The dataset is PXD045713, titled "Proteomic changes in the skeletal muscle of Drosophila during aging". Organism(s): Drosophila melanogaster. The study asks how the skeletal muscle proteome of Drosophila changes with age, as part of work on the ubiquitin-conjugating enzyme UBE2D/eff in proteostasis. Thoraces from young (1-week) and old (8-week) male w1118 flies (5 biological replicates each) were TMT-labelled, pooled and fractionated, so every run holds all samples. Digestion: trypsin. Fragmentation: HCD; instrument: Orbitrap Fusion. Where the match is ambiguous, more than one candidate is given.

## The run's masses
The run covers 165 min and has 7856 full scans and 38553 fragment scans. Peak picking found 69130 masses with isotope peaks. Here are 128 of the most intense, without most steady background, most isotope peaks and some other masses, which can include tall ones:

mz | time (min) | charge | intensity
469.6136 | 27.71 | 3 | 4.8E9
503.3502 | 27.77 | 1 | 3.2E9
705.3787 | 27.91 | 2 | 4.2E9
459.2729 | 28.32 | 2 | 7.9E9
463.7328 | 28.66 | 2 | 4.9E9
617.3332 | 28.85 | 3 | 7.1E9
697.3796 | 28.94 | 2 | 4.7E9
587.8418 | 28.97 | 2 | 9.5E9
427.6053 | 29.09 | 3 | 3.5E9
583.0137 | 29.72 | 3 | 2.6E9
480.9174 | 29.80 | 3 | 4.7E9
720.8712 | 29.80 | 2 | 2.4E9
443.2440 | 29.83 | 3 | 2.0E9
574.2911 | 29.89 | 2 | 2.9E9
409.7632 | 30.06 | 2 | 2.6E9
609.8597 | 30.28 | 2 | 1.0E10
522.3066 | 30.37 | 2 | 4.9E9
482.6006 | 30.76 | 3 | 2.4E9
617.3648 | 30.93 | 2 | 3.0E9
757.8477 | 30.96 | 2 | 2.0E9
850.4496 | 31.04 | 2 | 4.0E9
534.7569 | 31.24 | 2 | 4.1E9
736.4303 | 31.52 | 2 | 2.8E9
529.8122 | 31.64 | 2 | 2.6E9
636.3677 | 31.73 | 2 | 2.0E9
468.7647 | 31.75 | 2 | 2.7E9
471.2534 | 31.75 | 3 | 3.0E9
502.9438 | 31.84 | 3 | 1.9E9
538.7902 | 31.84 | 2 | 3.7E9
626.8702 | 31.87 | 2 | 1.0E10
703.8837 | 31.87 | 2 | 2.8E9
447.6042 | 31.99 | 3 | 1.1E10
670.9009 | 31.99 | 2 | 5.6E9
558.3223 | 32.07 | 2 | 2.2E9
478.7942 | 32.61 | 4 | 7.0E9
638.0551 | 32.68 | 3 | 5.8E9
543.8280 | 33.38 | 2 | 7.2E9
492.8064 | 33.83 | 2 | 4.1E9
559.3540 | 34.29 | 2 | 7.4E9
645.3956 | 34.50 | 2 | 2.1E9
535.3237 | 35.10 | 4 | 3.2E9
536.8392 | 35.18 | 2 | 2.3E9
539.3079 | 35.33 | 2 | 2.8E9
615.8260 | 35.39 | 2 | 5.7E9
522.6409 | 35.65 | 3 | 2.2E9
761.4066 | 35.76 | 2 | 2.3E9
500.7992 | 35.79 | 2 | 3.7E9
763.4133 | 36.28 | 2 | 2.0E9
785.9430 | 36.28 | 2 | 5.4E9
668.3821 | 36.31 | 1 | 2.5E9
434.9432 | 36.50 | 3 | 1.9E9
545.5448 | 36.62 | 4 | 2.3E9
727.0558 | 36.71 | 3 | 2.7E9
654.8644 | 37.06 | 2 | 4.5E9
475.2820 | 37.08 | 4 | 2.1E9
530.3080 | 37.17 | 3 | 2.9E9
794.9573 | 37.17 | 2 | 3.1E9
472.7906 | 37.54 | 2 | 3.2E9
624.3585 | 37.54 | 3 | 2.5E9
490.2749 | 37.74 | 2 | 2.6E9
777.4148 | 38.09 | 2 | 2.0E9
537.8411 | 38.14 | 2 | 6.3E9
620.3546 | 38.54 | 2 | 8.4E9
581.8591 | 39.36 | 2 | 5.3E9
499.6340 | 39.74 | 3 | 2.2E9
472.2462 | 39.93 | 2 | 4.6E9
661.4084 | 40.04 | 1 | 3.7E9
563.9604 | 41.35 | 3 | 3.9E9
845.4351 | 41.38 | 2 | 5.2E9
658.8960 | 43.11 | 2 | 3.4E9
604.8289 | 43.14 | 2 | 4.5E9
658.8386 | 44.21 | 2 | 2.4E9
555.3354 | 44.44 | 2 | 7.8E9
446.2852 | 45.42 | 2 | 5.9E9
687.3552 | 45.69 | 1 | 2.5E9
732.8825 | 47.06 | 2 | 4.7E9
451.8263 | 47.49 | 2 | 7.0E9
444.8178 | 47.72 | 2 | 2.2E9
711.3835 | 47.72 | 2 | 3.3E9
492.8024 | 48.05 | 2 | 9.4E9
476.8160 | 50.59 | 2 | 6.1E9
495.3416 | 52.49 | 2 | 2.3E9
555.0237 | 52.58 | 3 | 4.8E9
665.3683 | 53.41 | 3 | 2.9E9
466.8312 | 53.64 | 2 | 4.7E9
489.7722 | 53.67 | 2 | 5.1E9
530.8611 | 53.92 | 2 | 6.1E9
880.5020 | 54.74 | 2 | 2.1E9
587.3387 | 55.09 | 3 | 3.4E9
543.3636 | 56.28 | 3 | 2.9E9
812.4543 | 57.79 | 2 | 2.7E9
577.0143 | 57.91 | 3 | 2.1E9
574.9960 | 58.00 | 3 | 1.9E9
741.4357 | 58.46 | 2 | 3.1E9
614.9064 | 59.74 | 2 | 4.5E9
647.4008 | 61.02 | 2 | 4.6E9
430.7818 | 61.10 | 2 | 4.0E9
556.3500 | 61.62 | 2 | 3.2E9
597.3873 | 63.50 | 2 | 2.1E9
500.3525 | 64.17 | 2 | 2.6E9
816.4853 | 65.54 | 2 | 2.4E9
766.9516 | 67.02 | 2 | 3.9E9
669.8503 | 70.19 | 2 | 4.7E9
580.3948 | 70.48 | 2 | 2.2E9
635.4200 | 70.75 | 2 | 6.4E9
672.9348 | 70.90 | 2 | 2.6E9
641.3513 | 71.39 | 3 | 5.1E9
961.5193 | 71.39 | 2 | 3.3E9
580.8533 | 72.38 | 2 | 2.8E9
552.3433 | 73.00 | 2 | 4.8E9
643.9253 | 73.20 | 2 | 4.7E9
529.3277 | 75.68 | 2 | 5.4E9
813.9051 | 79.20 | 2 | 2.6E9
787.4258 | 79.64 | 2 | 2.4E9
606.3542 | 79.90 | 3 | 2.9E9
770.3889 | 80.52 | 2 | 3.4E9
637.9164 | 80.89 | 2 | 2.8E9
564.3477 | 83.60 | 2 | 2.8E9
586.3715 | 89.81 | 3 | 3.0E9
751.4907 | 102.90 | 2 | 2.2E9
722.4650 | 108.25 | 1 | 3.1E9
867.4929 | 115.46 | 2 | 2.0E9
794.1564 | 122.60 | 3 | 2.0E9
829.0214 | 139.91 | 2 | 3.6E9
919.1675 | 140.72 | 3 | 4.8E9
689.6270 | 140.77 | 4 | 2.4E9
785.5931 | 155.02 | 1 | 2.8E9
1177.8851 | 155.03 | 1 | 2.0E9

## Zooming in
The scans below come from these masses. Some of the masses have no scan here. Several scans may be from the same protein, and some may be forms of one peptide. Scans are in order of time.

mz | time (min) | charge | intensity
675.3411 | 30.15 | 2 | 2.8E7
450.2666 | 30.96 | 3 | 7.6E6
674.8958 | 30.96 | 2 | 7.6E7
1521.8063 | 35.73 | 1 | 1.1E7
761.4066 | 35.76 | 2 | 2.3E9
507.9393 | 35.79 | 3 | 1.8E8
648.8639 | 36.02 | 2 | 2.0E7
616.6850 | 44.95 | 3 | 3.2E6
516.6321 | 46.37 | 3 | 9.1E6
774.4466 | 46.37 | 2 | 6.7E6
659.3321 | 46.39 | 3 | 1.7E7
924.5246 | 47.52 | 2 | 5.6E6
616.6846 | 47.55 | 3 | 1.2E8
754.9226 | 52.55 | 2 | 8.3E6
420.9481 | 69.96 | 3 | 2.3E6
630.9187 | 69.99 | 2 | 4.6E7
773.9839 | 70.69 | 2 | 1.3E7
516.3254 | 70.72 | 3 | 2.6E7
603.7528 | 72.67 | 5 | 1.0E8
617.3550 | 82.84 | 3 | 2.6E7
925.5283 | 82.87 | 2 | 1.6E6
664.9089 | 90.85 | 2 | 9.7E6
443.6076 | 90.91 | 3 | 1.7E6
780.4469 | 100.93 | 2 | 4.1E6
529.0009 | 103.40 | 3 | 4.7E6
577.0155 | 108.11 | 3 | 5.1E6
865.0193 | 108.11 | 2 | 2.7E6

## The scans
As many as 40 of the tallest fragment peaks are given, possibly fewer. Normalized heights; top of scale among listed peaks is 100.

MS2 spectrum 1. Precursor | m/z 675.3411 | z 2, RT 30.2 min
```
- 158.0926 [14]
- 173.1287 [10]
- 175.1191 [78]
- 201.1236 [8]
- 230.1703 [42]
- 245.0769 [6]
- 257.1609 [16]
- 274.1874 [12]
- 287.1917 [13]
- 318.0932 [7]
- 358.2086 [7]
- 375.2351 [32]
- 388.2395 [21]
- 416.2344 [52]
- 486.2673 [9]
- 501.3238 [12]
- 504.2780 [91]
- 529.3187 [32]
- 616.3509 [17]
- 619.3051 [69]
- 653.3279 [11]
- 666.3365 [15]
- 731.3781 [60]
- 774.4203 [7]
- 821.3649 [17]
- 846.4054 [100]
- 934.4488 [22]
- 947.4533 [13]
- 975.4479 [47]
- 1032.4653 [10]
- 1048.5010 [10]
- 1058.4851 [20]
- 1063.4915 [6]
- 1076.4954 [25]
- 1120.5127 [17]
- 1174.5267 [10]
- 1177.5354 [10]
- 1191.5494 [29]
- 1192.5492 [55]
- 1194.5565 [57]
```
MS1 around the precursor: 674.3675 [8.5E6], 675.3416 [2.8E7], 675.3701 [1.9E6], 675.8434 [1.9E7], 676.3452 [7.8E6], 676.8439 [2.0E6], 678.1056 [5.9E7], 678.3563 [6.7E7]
Assigned peaks: {"y1": 175.1191, "y2": 274.1874, "y3": 375.2351, "y4": 504.2780, "y5": 619.3051, "y7": 821.3649, "y8": 934.4488, "y9": 1063.4915, "b1": 287.1917, "b2": 416.2344, "b3": 529.3187, "b4": 616.3509, "b5": 731.3781, "b6": 846.4054, "b7": 975.4479, "b8": 1076.4954, "y1-NH3": 158.0926, "y2-NH3": 257.1609, "y3-NH3": 358.2086, "y4-H2O": 486.2673, "b8-H2O": 1058.4851, "a2": 388.2395, "a3": 501.3238, "a7": 947.4533, "a8": 1048.5010, "precursor-H2O 2+": 666.3365, "int IS-CO": 173.1287, "int IS": 201.1236, "int DE": 245.0769, "int SDD": 318.0932, "cleaved tag": 230.1703}
Rank 1: [TMT6plex]-GEISDDETVR
Conf.: near certain
From: Vacuolar protein-sorting-associated protein 36 (Vps36, Q9VU87)

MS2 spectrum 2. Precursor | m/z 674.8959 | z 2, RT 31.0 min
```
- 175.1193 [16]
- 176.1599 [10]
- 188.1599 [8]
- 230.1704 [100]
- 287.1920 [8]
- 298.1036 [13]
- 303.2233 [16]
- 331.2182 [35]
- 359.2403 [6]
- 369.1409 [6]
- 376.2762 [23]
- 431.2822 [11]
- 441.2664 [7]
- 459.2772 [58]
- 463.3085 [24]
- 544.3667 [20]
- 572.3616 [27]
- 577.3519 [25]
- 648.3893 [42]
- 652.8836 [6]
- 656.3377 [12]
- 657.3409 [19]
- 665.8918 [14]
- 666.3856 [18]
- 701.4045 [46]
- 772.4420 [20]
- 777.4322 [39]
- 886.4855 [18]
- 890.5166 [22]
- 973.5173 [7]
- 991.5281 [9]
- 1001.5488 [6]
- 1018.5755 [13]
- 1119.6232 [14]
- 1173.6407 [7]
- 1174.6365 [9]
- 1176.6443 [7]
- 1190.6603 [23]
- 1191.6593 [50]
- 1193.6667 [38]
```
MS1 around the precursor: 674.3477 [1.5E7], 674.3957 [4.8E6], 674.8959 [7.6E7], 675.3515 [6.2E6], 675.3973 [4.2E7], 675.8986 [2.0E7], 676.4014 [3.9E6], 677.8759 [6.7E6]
Assigned peaks: {"y1": 376.2762, "y2": 463.3085, "y3": 577.3519, "y4": 648.3893, "y5": 777.4322, "y6": 890.5166, "y7": 1018.5755, "b1": 331.2182, "b2": 459.2772, "b3": 572.3616, "b4": 701.4045, "b5": 772.4420, "b6": 886.4855, "b7": 973.5173, "y7-NH3": 1001.5488, "b2-H2O": 441.2664, "a1": 303.2233, "a2": 431.2822, "a3": 544.3667, "precursor-H2O 2+": 665.8918, "precursor-NH3 2+": 666.3856, "cleaved tag": 230.1704}
Rank 1: [TMT6plex]-TQIEANSK[TMT6plex]
Conf.: near certain
From: Probable peptidyl-tRNA hydrolase 2 (CG1307, O97067)

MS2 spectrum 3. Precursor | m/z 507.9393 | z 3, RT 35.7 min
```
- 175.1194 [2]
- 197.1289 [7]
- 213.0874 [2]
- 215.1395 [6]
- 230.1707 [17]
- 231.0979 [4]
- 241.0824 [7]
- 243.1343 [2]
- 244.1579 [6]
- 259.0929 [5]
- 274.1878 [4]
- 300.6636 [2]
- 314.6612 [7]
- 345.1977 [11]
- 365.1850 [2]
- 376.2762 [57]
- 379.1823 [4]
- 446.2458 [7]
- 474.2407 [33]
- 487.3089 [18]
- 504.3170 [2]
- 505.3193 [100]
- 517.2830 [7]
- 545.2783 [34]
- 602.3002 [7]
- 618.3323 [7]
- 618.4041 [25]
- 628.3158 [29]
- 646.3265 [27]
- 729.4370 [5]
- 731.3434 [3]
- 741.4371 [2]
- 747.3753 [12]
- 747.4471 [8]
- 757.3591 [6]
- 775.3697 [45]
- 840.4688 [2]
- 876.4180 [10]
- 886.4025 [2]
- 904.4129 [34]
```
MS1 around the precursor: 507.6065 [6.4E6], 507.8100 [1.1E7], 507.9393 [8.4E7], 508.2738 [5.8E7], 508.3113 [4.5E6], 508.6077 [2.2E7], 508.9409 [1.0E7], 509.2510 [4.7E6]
Assigned peaks: {"y1": 376.2762, "y2": 505.3193, "y3": 618.4041, "y4": 747.4471, "b1": 345.1977, "b2": 474.2407, "b3": 545.2783, "b4": 646.3265, "b5": 775.3697, "b6": 904.4129, "y2-H2O": 487.3089, "y2-H2O 2+": 244.1579, "y4-H2O": 729.4370, "b4-H2O": 628.3158, "b5-H2O": 757.3591, "b6-H2O": 886.4025, "a2": 446.2458, "a3": 517.2830, "a4": 618.3323, "a5": 747.3753, "a6": 876.4180, "int TE-H2O": 213.0874, "int EI-CO": 215.1395, "int TE": 231.0979, "int EE-H2O": 241.0824, "int EI": 243.1343, "int EE": 259.0929, "cleaved tag": 230.1707}
Rank 1: [TMT6plex]-DEATEEIEK[TMT6plex]
Conf.: near certain
From: V-type proton ATPase subunit G (Vha13, Q9XZH6)

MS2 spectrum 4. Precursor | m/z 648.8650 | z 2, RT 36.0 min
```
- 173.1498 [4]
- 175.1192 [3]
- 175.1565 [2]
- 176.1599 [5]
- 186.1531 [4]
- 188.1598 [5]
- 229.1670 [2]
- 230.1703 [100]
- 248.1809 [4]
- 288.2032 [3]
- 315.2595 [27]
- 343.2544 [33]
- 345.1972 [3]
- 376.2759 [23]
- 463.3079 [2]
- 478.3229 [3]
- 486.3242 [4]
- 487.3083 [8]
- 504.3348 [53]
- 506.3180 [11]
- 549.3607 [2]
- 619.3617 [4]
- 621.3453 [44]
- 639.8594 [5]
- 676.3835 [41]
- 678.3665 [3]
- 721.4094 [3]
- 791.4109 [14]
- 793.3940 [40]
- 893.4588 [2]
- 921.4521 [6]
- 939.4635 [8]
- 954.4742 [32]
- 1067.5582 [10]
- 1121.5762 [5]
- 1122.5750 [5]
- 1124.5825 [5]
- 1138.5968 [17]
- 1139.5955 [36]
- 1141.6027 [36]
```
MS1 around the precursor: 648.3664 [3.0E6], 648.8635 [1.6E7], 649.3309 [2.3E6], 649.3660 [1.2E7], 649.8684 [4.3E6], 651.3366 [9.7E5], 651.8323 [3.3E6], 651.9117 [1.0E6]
Assigned peaks: {"y1": 376.2759, "y2": 504.3348, "y3": 619.3617, "y4": 676.3835, "y5": 791.4109, "y6": 954.4742, "b1": 343.2544, "b2": 506.3180, "b3": 621.3453, "b4": 678.3665, "b5": 793.3940, "b6": 921.4521, "y2-H2O": 486.3242, "y2-NH3": 487.3083, "a1": 315.2595, "a2": 478.3229, "a6": 893.4588, "precursor-H2O 2+": 639.8594, "cleaved tag": 230.1703}
Rank 1: [TMT6plex]-IYDGDQK[TMT6plex]
Conf.: near certain
From: Vacuolar protein-sorting-associated protein 36 (Vps36, Q9VU87)

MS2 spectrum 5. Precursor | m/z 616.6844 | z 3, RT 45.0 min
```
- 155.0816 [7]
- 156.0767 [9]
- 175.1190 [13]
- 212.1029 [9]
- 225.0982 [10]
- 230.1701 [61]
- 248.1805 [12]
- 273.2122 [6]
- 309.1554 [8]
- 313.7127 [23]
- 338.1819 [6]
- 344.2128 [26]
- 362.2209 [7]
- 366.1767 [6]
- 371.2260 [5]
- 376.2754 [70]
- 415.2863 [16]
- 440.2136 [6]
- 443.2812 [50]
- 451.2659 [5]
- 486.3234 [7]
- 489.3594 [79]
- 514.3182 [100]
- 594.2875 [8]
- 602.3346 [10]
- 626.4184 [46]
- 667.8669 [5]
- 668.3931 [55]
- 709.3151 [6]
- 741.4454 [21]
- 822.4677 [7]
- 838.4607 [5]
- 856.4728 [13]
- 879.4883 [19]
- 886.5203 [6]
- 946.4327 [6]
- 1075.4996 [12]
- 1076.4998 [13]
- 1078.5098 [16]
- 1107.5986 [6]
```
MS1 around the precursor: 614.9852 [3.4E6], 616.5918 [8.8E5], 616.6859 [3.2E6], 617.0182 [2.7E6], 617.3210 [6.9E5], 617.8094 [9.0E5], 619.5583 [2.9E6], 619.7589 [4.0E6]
Assigned peaks: {"y1": 376.2754, "y2": 489.3594, "y3": 626.4184, "y3 2+": 313.7127, "y4": 741.4454, "y4 2+": 371.2260, "y5": 856.4728, "y11 2+": 667.8669, "b1": 344.2128, "b2": 443.2812, "b3": 514.3182, "b5": 668.3931, "b7": 822.4677, "b8": 879.4883, "b10": 1107.5986, "y4-H2O 2+": 362.2209, "y5-H2O": 838.4607, "a2": 415.2863, "a3": 486.3234, "int PG": 155.0816, "int GPG": 212.1029, "int PGPG": 309.1554, "int DHL": 366.1767, "int PGGLD": 440.2136, "cleaved tag": 230.1701}
Rank 1: [TMT6plex]-NVAPGPGGLDDHLK[TMT6plex]
Conf.: near certain
From: Coatomer subunit alpha (alphaCOP, O77285)

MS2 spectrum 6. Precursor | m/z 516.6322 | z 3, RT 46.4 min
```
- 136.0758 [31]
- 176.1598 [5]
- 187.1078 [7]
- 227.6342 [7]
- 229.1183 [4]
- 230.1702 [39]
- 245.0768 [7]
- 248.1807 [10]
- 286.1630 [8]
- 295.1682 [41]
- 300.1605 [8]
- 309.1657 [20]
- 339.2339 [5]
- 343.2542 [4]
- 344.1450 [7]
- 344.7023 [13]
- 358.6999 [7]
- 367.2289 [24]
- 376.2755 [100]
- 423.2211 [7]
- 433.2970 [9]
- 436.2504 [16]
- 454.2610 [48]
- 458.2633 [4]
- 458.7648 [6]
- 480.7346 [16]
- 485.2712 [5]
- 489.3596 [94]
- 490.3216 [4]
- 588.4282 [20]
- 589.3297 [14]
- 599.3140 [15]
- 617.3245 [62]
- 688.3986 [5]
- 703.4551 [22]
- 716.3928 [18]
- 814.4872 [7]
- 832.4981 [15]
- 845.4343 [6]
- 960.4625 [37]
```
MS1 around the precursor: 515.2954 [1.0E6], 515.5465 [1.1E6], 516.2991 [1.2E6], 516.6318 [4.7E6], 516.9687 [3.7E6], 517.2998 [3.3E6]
Assigned peaks: {"y1": 376.2755, "y2": 489.3596, "y3": 588.4282, "y4": 703.4551, "y5": 832.4981, "b1": 367.2289, "b2": 454.2610, "b2 2+": 227.6342, "b3": 617.3245, "b3 2+": 309.1657, "b4": 716.3928, "b4 2+": 358.6999, "b5": 845.4343, "b5 2+": 423.2211, "b6": 960.4625, "b6 2+": 480.7346, "y5-H2O": 814.4872, "b2-H2O": 436.2504, "b3-H2O": 599.3140, "b3-H2O 2+": 300.1605, "a1": 339.2339, "a3": 589.3297, "a4": 688.3986, "int VE": 229.1183, "int ED": 245.0768, "int VED": 344.1450, "immonium Y": 136.0758, "cleaved tag": 230.1702}
Rank 1: [TMT6plex]-HSYVEDVIK[TMT6plex]
Conf.: near certain
From: SUMO-activating enzyme subunit 1 (CG12276, A0ANV7)

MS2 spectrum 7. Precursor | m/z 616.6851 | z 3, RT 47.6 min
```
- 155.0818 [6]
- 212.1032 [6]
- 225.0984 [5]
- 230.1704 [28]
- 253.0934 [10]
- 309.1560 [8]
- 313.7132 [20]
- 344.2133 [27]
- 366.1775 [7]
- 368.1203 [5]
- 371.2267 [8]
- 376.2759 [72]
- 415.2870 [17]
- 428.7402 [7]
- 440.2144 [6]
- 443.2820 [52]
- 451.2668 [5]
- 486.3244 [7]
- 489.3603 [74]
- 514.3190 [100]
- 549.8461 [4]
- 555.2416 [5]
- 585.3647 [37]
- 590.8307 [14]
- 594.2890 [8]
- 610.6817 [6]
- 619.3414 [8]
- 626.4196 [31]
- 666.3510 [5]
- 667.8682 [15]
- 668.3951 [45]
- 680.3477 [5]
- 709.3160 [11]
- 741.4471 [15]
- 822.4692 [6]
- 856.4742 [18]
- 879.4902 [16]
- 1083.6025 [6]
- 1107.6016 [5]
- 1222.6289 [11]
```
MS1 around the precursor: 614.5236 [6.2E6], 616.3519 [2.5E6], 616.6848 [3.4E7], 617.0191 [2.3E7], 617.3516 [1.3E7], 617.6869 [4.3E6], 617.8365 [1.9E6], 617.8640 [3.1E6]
Same precursor as scan 5, but 3 min later. Shared peaks include that scan's y1, y2, y3, y3 2+, y4, y4 2+, y5 and y11 2+.
Assigned peaks: {"y1": 376.2759, "y2": 489.3603, "y3": 626.4196, "y3 2+": 313.7132, "y4": 741.4471, "y4 2+": 371.2267, "y5": 856.4742, "y5 2+": 428.7402, "y8": 1083.6025, "y9 2+": 590.8307, "y10 2+": 619.3414, "y11 2+": 667.8682, "b1": 344.2133, "b2": 443.2820, "b3": 514.3190, "b5": 668.3951, "b7": 822.4692, "b8": 879.4902, "b10": 1107.6016, "b11": 1222.6289, "b12 2+": 680.3477, "a2": 415.2870, "a3": 486.3244, "precursor-H2O 3+": 610.6817, "int PG": 155.0818, "int GPG": 212.1032, "int DH-CO": 225.0984, "int DH": 253.0934, "int PGPG": 309.1560, "int DHL": 366.1775, "int DDH": 368.1203, "int PGGLD": 440.2144, "int PGGLDD": 555.2416, "cleaved tag": 230.1704}
Rank 1: [TMT6plex]-NVAPGPGGLDDHLK[TMT6plex]
Conf.: near certain
From: Coatomer subunit alpha (alphaCOP, O77285)

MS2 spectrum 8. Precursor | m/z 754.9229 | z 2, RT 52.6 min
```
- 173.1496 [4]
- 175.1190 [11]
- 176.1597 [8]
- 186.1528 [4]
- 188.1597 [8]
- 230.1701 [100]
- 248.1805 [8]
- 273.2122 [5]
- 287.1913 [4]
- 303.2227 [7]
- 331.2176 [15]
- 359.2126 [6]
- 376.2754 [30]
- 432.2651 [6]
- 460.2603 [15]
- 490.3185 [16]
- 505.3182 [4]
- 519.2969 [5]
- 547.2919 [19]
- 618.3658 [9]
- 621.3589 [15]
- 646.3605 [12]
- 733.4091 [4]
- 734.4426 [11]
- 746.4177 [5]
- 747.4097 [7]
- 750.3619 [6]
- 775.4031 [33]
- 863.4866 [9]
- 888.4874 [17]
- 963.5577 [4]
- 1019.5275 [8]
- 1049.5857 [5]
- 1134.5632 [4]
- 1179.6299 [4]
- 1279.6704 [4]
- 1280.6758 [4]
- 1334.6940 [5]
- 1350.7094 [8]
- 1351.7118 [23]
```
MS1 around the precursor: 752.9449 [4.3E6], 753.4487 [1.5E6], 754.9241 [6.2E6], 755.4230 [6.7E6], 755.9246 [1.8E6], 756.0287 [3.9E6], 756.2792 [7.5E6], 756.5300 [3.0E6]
Assigned peaks: {"y1": 376.2754, "y2": 490.3185, "y3": 621.3589, "y4": 734.4426, "y5": 863.4866, "y7": 1049.5857, "b1": 331.2176, "b2": 460.2603, "b3": 547.2919, "b4": 646.3605, "b5": 775.4031, "b6": 888.4874, "b7": 1019.5275, "y4-NH3 2+": 359.2126, "a1": 303.2227, "a2": 432.2651, "a3": 519.2969, "a4": 618.3658, "a5": 747.4097, "cleaved tag": 230.1701}
Rank 1: [TMT6plex]-TESVELMNK[TMT6plex]
Conf.: near certain
From: Choline transporter-like 2 (Ctl2, Q9VAP3)

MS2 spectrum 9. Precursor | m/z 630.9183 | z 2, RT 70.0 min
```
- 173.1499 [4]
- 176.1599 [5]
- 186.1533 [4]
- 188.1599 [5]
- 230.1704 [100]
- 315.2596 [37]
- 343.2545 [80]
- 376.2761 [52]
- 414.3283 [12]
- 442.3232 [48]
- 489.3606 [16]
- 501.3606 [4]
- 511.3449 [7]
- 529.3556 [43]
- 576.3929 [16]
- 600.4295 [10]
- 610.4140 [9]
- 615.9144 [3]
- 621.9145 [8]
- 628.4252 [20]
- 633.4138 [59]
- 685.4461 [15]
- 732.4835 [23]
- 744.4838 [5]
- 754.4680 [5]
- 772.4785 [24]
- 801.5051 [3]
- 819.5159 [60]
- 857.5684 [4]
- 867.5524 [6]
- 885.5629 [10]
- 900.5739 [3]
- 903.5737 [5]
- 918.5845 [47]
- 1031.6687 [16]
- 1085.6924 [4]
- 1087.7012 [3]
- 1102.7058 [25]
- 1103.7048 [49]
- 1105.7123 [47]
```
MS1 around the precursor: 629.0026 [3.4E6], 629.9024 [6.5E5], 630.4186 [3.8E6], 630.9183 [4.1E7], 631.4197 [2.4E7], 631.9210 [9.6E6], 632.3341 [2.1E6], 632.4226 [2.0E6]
Assigned peaks: {"y1": 376.2761, "y2": 489.3606, "y3": 576.3929, "y4": 633.4138, "y5": 732.4835, "y6": 819.5159, "y7": 918.5845, "b1": 343.2545, "b2": 442.3232, "b3": 529.3556, "b4": 628.4252, "b5": 685.4461, "b6": 772.4785, "b7": 885.5629, "y6-H2O": 801.5051, "y7-H2O": 900.5739, "b3-H2O": 511.3449, "b4-H2O": 610.4140, "b6-H2O": 754.4680, "b7-H2O": 867.5524, "a1": 315.2596, "a2": 414.3283, "a3": 501.3606, "a4": 600.4295, "a6": 744.4838, "a7": 857.5684, "precursor-H2O 2+": 621.9145, "cleaved tag": 230.1704}
Rank 1: [TMT6plex]-LVSVGSIK[TMT6plex]
Conf.: near certain
From: Coatomer subunit alpha (alphaCOP, O77285)

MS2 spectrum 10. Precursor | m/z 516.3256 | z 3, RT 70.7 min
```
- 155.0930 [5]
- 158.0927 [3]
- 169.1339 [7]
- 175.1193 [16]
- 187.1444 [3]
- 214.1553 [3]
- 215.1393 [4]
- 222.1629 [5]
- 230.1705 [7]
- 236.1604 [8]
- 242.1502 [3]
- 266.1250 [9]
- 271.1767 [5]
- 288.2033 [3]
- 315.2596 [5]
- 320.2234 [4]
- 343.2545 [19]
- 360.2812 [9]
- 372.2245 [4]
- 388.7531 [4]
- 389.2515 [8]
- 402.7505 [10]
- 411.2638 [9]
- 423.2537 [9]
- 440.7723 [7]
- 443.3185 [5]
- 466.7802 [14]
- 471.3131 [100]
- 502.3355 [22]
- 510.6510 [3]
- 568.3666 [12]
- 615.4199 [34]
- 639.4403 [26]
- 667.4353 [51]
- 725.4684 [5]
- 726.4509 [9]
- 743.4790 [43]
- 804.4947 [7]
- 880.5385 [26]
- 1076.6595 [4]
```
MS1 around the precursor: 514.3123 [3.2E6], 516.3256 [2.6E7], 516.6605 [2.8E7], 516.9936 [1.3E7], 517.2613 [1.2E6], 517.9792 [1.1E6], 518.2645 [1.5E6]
Assigned peaks: {"y1": 175.1193, "y2": 288.2033, "y3": 389.2515, "y4": 502.3355, "y5": 615.4199, "y6": 743.4790, "y7": 880.5385, "y7 2+": 440.7723, "y9": 1076.6595, "b1": 343.2545, "b2": 471.3131, "b3": 568.3666, "b4": 667.4353, "b5": 804.4947, "b5 2+": 402.7505, "b6 2+": 466.7802, "y1-NH3": 158.0927, "y2-NH3": 271.1767, "y3-NH3": 372.2245, "y6-H2O": 725.4684, "y6-NH3": 726.4509, "a1": 315.2596, "a2": 443.3185, "a4": 639.4403, "precursor-NH3 3+": 510.6510, "int LT-CO": 187.1444, "int QI-CO": 214.1553, "int LT": 215.1393, "int QI": 242.1502, "int HQ": 266.1250, "cleaved tag": 230.1705}
Rank 1: [TMT6plex]-LQPVHQILTLR
Conf.: near certain
From: Coatomer subunit alpha (alphaCOP, O77285)

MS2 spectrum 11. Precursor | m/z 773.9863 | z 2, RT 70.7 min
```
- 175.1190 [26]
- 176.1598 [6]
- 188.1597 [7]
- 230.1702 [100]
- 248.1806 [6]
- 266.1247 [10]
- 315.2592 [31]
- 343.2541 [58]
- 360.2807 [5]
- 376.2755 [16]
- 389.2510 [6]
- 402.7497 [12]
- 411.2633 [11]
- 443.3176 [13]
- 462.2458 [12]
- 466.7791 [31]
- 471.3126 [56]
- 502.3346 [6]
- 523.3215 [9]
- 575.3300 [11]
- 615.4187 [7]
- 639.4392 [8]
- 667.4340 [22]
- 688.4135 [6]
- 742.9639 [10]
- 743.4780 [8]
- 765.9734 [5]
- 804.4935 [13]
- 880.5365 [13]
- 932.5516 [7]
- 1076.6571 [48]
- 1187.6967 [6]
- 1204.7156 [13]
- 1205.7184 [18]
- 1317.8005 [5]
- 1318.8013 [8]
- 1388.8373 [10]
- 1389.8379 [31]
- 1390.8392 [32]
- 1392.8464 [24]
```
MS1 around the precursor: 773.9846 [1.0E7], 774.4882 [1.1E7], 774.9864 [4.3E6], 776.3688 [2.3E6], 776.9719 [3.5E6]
Same neutral mass as scan 10, at another charge and at about the same time. The peaks in common include that scan's b6 2+, y1, y3, y4, y5, y6, y7 and y9.
Assigned peaks: {"y1": 175.1190, "y3": 389.2510, "y4": 502.3346, "y5": 615.4187, "y6": 743.4780, "y7": 880.5365, "y9": 1076.6571, "y10": 1204.7156, "b1": 343.2541, "b2": 471.3126, "b4": 667.4340, "b5": 804.4935, "b5 2+": 402.7497, "b6": 932.5516, "b6 2+": 466.7791, "b7 2+": 523.3215, "y10-NH3": 1187.6967, "a1": 315.2592, "a2": 443.3176, "a4": 639.4392, "int HQ": 266.1247, "int QPVH": 462.2458, "int PVHQI": 575.3300, "int PVHQIL": 688.4135, "cleaved tag": 230.1702, "y10 iso1": 1205.7184}
Rank 1: [TMT6plex]-LQPVHQILTLR
Conf.: near certain
From: Coatomer subunit alpha (alphaCOP, O77285)

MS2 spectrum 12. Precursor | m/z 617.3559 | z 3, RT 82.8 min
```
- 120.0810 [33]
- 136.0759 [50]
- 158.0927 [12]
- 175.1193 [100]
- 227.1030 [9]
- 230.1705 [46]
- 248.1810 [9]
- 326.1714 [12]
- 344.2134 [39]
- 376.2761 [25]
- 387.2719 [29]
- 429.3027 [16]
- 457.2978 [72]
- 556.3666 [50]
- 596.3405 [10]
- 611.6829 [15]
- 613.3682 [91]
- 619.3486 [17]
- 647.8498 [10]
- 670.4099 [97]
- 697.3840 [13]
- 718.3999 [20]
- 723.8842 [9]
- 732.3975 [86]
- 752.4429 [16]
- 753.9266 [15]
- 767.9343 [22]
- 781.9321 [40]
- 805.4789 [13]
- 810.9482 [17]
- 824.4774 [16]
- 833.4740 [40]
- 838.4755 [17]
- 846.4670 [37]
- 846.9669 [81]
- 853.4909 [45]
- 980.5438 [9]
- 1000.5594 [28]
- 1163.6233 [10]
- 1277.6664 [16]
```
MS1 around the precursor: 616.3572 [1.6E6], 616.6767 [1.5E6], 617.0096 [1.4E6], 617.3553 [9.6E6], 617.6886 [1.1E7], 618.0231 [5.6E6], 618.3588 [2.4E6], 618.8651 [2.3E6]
Assigned peaks: {"y1": 175.1193, "y3": 387.2719, "y5": 613.3682, "y10 2+": 647.8498, "y11 2+": 697.3840, "y12 2+": 753.9266, "b1": 344.2134, "b2": 457.2978, "b3": 556.3666, "b4": 670.4099, "b5": 833.4740, "b6": 980.5438, "b8 2+": 619.3486, "b10 2+": 732.3975, "b11 2+": 781.9321, "b12 2+": 838.4755, "y1-NH3": 158.0927, "y5-NH3": 596.3405, "y6-NH3": 752.4429, "y7-NH3": 853.4909, "y8-NH3": 1000.5594, "y9-NH3": 1163.6233, "y10-NH3": 1277.6664, "b10-NH3 2+": 723.8842, "a2": 429.3027, "a5": 805.4789, "precursor-NH3 3+": 611.6829, "int PE": 227.1030, "int PEV": 326.1714, "immonium F": 120.0810, "immonium Y": 136.0759, "cleaved tag": 230.1705}
Rank 1: [TMT6plex]-NLVNYFTRPEVIR
Conf.: near certain
From: Fiery mountain, isoform D (fmt, M9PEH8)

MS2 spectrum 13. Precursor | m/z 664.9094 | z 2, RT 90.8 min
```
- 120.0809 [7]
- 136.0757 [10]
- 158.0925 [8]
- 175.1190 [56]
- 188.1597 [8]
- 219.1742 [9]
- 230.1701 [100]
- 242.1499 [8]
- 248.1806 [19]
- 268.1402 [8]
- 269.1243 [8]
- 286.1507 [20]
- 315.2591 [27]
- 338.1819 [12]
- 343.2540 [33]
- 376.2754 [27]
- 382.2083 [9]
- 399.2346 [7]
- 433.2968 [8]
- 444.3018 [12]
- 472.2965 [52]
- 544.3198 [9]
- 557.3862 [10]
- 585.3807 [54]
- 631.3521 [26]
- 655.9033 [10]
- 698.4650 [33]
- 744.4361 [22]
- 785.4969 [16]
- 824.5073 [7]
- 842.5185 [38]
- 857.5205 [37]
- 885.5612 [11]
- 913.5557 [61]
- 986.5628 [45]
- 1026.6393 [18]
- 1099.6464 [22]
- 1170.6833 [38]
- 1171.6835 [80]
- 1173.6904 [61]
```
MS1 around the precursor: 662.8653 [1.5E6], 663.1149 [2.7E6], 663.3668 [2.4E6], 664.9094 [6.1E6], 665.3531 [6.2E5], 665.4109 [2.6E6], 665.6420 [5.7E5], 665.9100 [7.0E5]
Assigned peaks: {"y1": 175.1190, "y5": 544.3198, "y6": 631.3521, "y7": 744.4361, "y8": 857.5205, "y9": 986.5628, "b1": 343.2540, "b2": 472.2965, "b3": 585.3807, "b4": 698.4650, "b5": 785.4969, "b6": 842.5185, "b7": 913.5557, "b8": 1026.6393, "y1-NH3": 158.0925, "y2-NH3": 286.1507, "y3-NH3": 399.2346, "b6-H2O": 824.5073, "a1": 315.2591, "a2": 444.3018, "a3": 557.3862, "a7": 885.5612, "precursor-H2O 2+": 655.9033, "int LQ": 242.1499, "cleaved tag": 230.1701}
Rank 1: [TMT6plex]-LELISGALQR
Conf.: near certain
From: Conserved oligomeric Golgi complex subunit 5 (fws, Q9VJD3)

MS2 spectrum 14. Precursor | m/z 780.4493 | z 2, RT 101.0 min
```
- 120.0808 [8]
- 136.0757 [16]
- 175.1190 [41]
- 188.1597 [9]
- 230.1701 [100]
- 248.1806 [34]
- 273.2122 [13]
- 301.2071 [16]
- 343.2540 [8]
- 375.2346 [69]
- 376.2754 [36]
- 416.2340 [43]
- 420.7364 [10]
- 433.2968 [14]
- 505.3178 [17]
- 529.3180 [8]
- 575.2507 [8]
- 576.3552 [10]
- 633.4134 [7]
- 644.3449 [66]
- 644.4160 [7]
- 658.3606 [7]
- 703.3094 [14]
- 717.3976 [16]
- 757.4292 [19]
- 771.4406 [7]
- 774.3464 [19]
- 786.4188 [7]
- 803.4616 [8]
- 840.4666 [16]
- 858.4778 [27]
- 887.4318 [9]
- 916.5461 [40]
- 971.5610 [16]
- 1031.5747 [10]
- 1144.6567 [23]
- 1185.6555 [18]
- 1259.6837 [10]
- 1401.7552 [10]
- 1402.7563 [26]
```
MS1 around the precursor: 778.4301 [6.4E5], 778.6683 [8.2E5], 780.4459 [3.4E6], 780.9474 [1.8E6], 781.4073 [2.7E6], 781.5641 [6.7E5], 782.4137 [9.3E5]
Assigned peaks: {"y1": 175.1190, "y3": 375.2346, "y7": 803.4616, "y8": 916.5461, "y9": 1031.5747, "y10": 1144.6567, "y11": 1259.6837, "b1": 301.2071, "b2": 416.2340, "b3": 529.3180, "b4": 644.3449, "b5": 757.4292, "b6": 858.4778, "b7": 971.5610, "b9": 1185.6555, "b6-H2O": 840.4666, "a1": 273.2122, "precursor-H2O 2+": 771.4406, "cleaved tag": 230.1701}
Rank 1: [TMT6plex]-ADLDITLVDSIR
Conf.: near certain
From: Glucosylceramidase (Gba1a, Q9VCJ4)

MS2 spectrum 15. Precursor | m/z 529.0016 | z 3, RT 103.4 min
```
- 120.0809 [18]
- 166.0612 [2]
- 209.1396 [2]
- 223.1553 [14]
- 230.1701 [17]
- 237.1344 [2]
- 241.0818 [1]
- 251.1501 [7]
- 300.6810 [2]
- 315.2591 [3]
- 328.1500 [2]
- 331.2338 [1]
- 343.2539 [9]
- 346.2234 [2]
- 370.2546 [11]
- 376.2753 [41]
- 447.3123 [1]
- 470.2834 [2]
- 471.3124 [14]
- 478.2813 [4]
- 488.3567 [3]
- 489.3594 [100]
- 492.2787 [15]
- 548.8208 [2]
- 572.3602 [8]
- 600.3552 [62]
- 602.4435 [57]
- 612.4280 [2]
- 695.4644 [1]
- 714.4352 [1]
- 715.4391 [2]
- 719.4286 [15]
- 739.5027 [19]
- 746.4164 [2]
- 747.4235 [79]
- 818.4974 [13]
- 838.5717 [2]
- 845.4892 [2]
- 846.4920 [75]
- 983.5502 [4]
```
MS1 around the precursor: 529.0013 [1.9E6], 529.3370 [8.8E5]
Assigned peaks: {"y1": 376.2753, "y2": 489.3594, "y3": 602.4435, "y4": 739.5027, "y4 2+": 370.2546, "y5": 838.5717, "b1": 343.2539, "b2": 471.3124, "b3": 600.3552, "b4": 747.4235, "b5": 846.4920, "b6": 983.5502, "b6 2+": 492.2787, "b7 2+": 548.8208, "a1": 315.2591, "a3": 572.3602, "a4": 719.4286, "a5": 818.4974, "int VH-CO": 209.1396, "int HI-CO": 223.1553, "int VH": 237.1344, "int HI": 251.1501, "immonium F": 120.0809, "cleaved tag": 230.1701}
Rank 1: [TMT6plex]-LQEFVHILK[TMT6plex]
Conf.: near certain
From: Fiery mountain, isoform D (fmt, M9PEH8)

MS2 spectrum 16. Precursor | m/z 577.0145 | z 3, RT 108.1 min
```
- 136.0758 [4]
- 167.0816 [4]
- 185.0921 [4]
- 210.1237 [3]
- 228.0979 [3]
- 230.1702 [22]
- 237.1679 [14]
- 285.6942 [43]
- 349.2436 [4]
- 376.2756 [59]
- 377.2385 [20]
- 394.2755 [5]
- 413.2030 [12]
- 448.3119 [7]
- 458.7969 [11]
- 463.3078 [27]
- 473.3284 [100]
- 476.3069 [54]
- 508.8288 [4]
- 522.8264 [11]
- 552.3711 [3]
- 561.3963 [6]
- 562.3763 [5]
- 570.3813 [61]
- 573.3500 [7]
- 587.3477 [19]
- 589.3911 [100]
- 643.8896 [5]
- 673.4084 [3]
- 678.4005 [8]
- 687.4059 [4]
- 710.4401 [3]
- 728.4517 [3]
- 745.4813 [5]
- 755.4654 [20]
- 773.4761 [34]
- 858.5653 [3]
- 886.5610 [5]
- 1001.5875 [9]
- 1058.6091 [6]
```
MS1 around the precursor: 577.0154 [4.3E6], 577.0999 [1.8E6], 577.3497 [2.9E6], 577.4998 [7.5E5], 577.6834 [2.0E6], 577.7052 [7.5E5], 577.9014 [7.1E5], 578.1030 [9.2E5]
Assigned peaks: {"y1": 376.2756, "y2": 473.3284, "y2 2+": 237.1679, "y3": 570.3813, "y3 2+": 285.6942, "y5": 728.4517, "b1": 377.2385, "b2": 476.3069, "b3": 589.3911, "b5": 773.4761, "b6": 886.5610, "b7": 1001.5875, "b8": 1058.6091, "y3-H2O": 552.3711, "y5-H2O": 710.4401, "b5-H2O": 755.4654, "a1": 349.2436, "a2": 448.3119, "a3": 561.3963, "a5": 745.4813, "a6": 858.5653, "int PS-H2O": 167.0816, "int PS": 185.0921, "int PSLD": 413.2030, "cleaved tag": 230.1702}
Rank 1: [TMT6plex]-FVLPSLDGTPPK[TMT6plex]
Conf.: near certain
From: LD23868p (Dmel\CG16721, Q9W461)

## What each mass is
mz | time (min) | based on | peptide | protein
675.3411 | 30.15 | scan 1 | [TMT6plex]-GEISDDETVR | Vps36
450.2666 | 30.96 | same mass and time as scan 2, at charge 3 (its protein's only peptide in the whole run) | [TMT6plex]-TQIEANSK[TMT6plex] | CG1307 (rests on one peptide)
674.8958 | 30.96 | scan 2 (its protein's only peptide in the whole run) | [TMT6plex]-TQIEANSK[TMT6plex] | CG1307 (rests on one peptide)
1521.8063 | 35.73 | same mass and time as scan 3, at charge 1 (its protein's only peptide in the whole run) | [TMT6plex]-DEATEEIEK[TMT6plex] | Vha13 (rests on one peptide)
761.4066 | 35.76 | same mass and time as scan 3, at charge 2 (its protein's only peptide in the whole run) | [TMT6plex]-DEATEEIEK[TMT6plex] | Vha13 (rests on one peptide)
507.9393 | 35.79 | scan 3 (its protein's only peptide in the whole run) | [TMT6plex]-DEATEEIEK[TMT6plex] | Vha13 (rests on one peptide)
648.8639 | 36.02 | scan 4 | [TMT6plex]-IYDGDQK[TMT6plex] | Vps36
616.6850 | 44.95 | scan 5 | [TMT6plex]-NVAPGPGGLDDHLK[TMT6plex] | alphaCOP
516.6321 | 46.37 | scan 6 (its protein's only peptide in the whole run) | [TMT6plex]-HSYVEDVIK[TMT6plex] | SUMO-activating enzyme subunit 1 (A0ANV7) (rests on one peptide)
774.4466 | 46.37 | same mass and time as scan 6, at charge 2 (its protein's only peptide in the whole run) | [TMT6plex]-HSYVEDVIK[TMT6plex] | SUMO-activating enzyme subunit 1 (A0ANV7) (rests on one peptide)
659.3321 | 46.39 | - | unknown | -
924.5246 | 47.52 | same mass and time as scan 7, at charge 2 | [TMT6plex]-NVAPGPGGLDDHLK[TMT6plex] | alphaCOP
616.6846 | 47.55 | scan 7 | [TMT6plex]-NVAPGPGGLDDHLK[TMT6plex] | alphaCOP
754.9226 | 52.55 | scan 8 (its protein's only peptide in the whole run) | [TMT6plex]-TESVELMNK[TMT6plex] | Ctl2 (rests on one peptide)
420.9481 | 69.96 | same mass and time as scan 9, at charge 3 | [TMT6plex]-LVSVGSIK[TMT6plex] | alphaCOP
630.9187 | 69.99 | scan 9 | [TMT6plex]-LVSVGSIK[TMT6plex] | alphaCOP
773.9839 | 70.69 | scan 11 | [TMT6plex]-LQPVHQILTLR | alphaCOP
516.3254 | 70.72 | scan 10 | [TMT6plex]-LQPVHQILTLR | alphaCOP
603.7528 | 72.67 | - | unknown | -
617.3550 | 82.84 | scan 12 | [TMT6plex]-NLVNYFTRPEVIR | fmt
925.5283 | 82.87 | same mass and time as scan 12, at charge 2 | [TMT6plex]-NLVNYFTRPEVIR | fmt
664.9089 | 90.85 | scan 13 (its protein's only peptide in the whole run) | [TMT6plex]-LELISGALQR | fws (rests on one peptide)
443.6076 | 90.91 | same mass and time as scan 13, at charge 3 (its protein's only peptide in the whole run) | [TMT6plex]-LELISGALQR | fws (rests on one peptide)
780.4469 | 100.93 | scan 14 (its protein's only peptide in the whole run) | [TMT6plex]-ADLDITLVDSIR | Gba1a (rests on one peptide)
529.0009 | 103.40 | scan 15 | [TMT6plex]-LQEFVHILK[TMT6plex] | fmt
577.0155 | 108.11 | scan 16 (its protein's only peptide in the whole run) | [TMT6plex]-FVLPSLDGTPPK[TMT6plex] | LD23868p (Q9W461) (rests on one peptide)
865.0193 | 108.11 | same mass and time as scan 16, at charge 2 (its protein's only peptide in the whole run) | [TMT6plex]-FVLPSLDGTPPK[TMT6plex] | LD23868p (Q9W461) (rests on one peptide)

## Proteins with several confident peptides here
- Scans 1 and 4: 2 peptides of Vacuolar protein-sorting-associated protein 36 (Vps36, Q9VU87). These scans cover residues 26-32 and 223-232 of its 399 residues.
- Scans 5, 7, 9, 10 and 11: 3 peptides of Coatomer subunit alpha (alphaCOP, O77285). These scans cover residues 171-184, 479-486 and 1106-1116 of its 1234 residues.
- Scans 12 and 15: 2 peptides of Fiery mountain, isoform D (fmt, M9PEH8). These scans cover residues 43-55 and 334-342 of its 996 residues.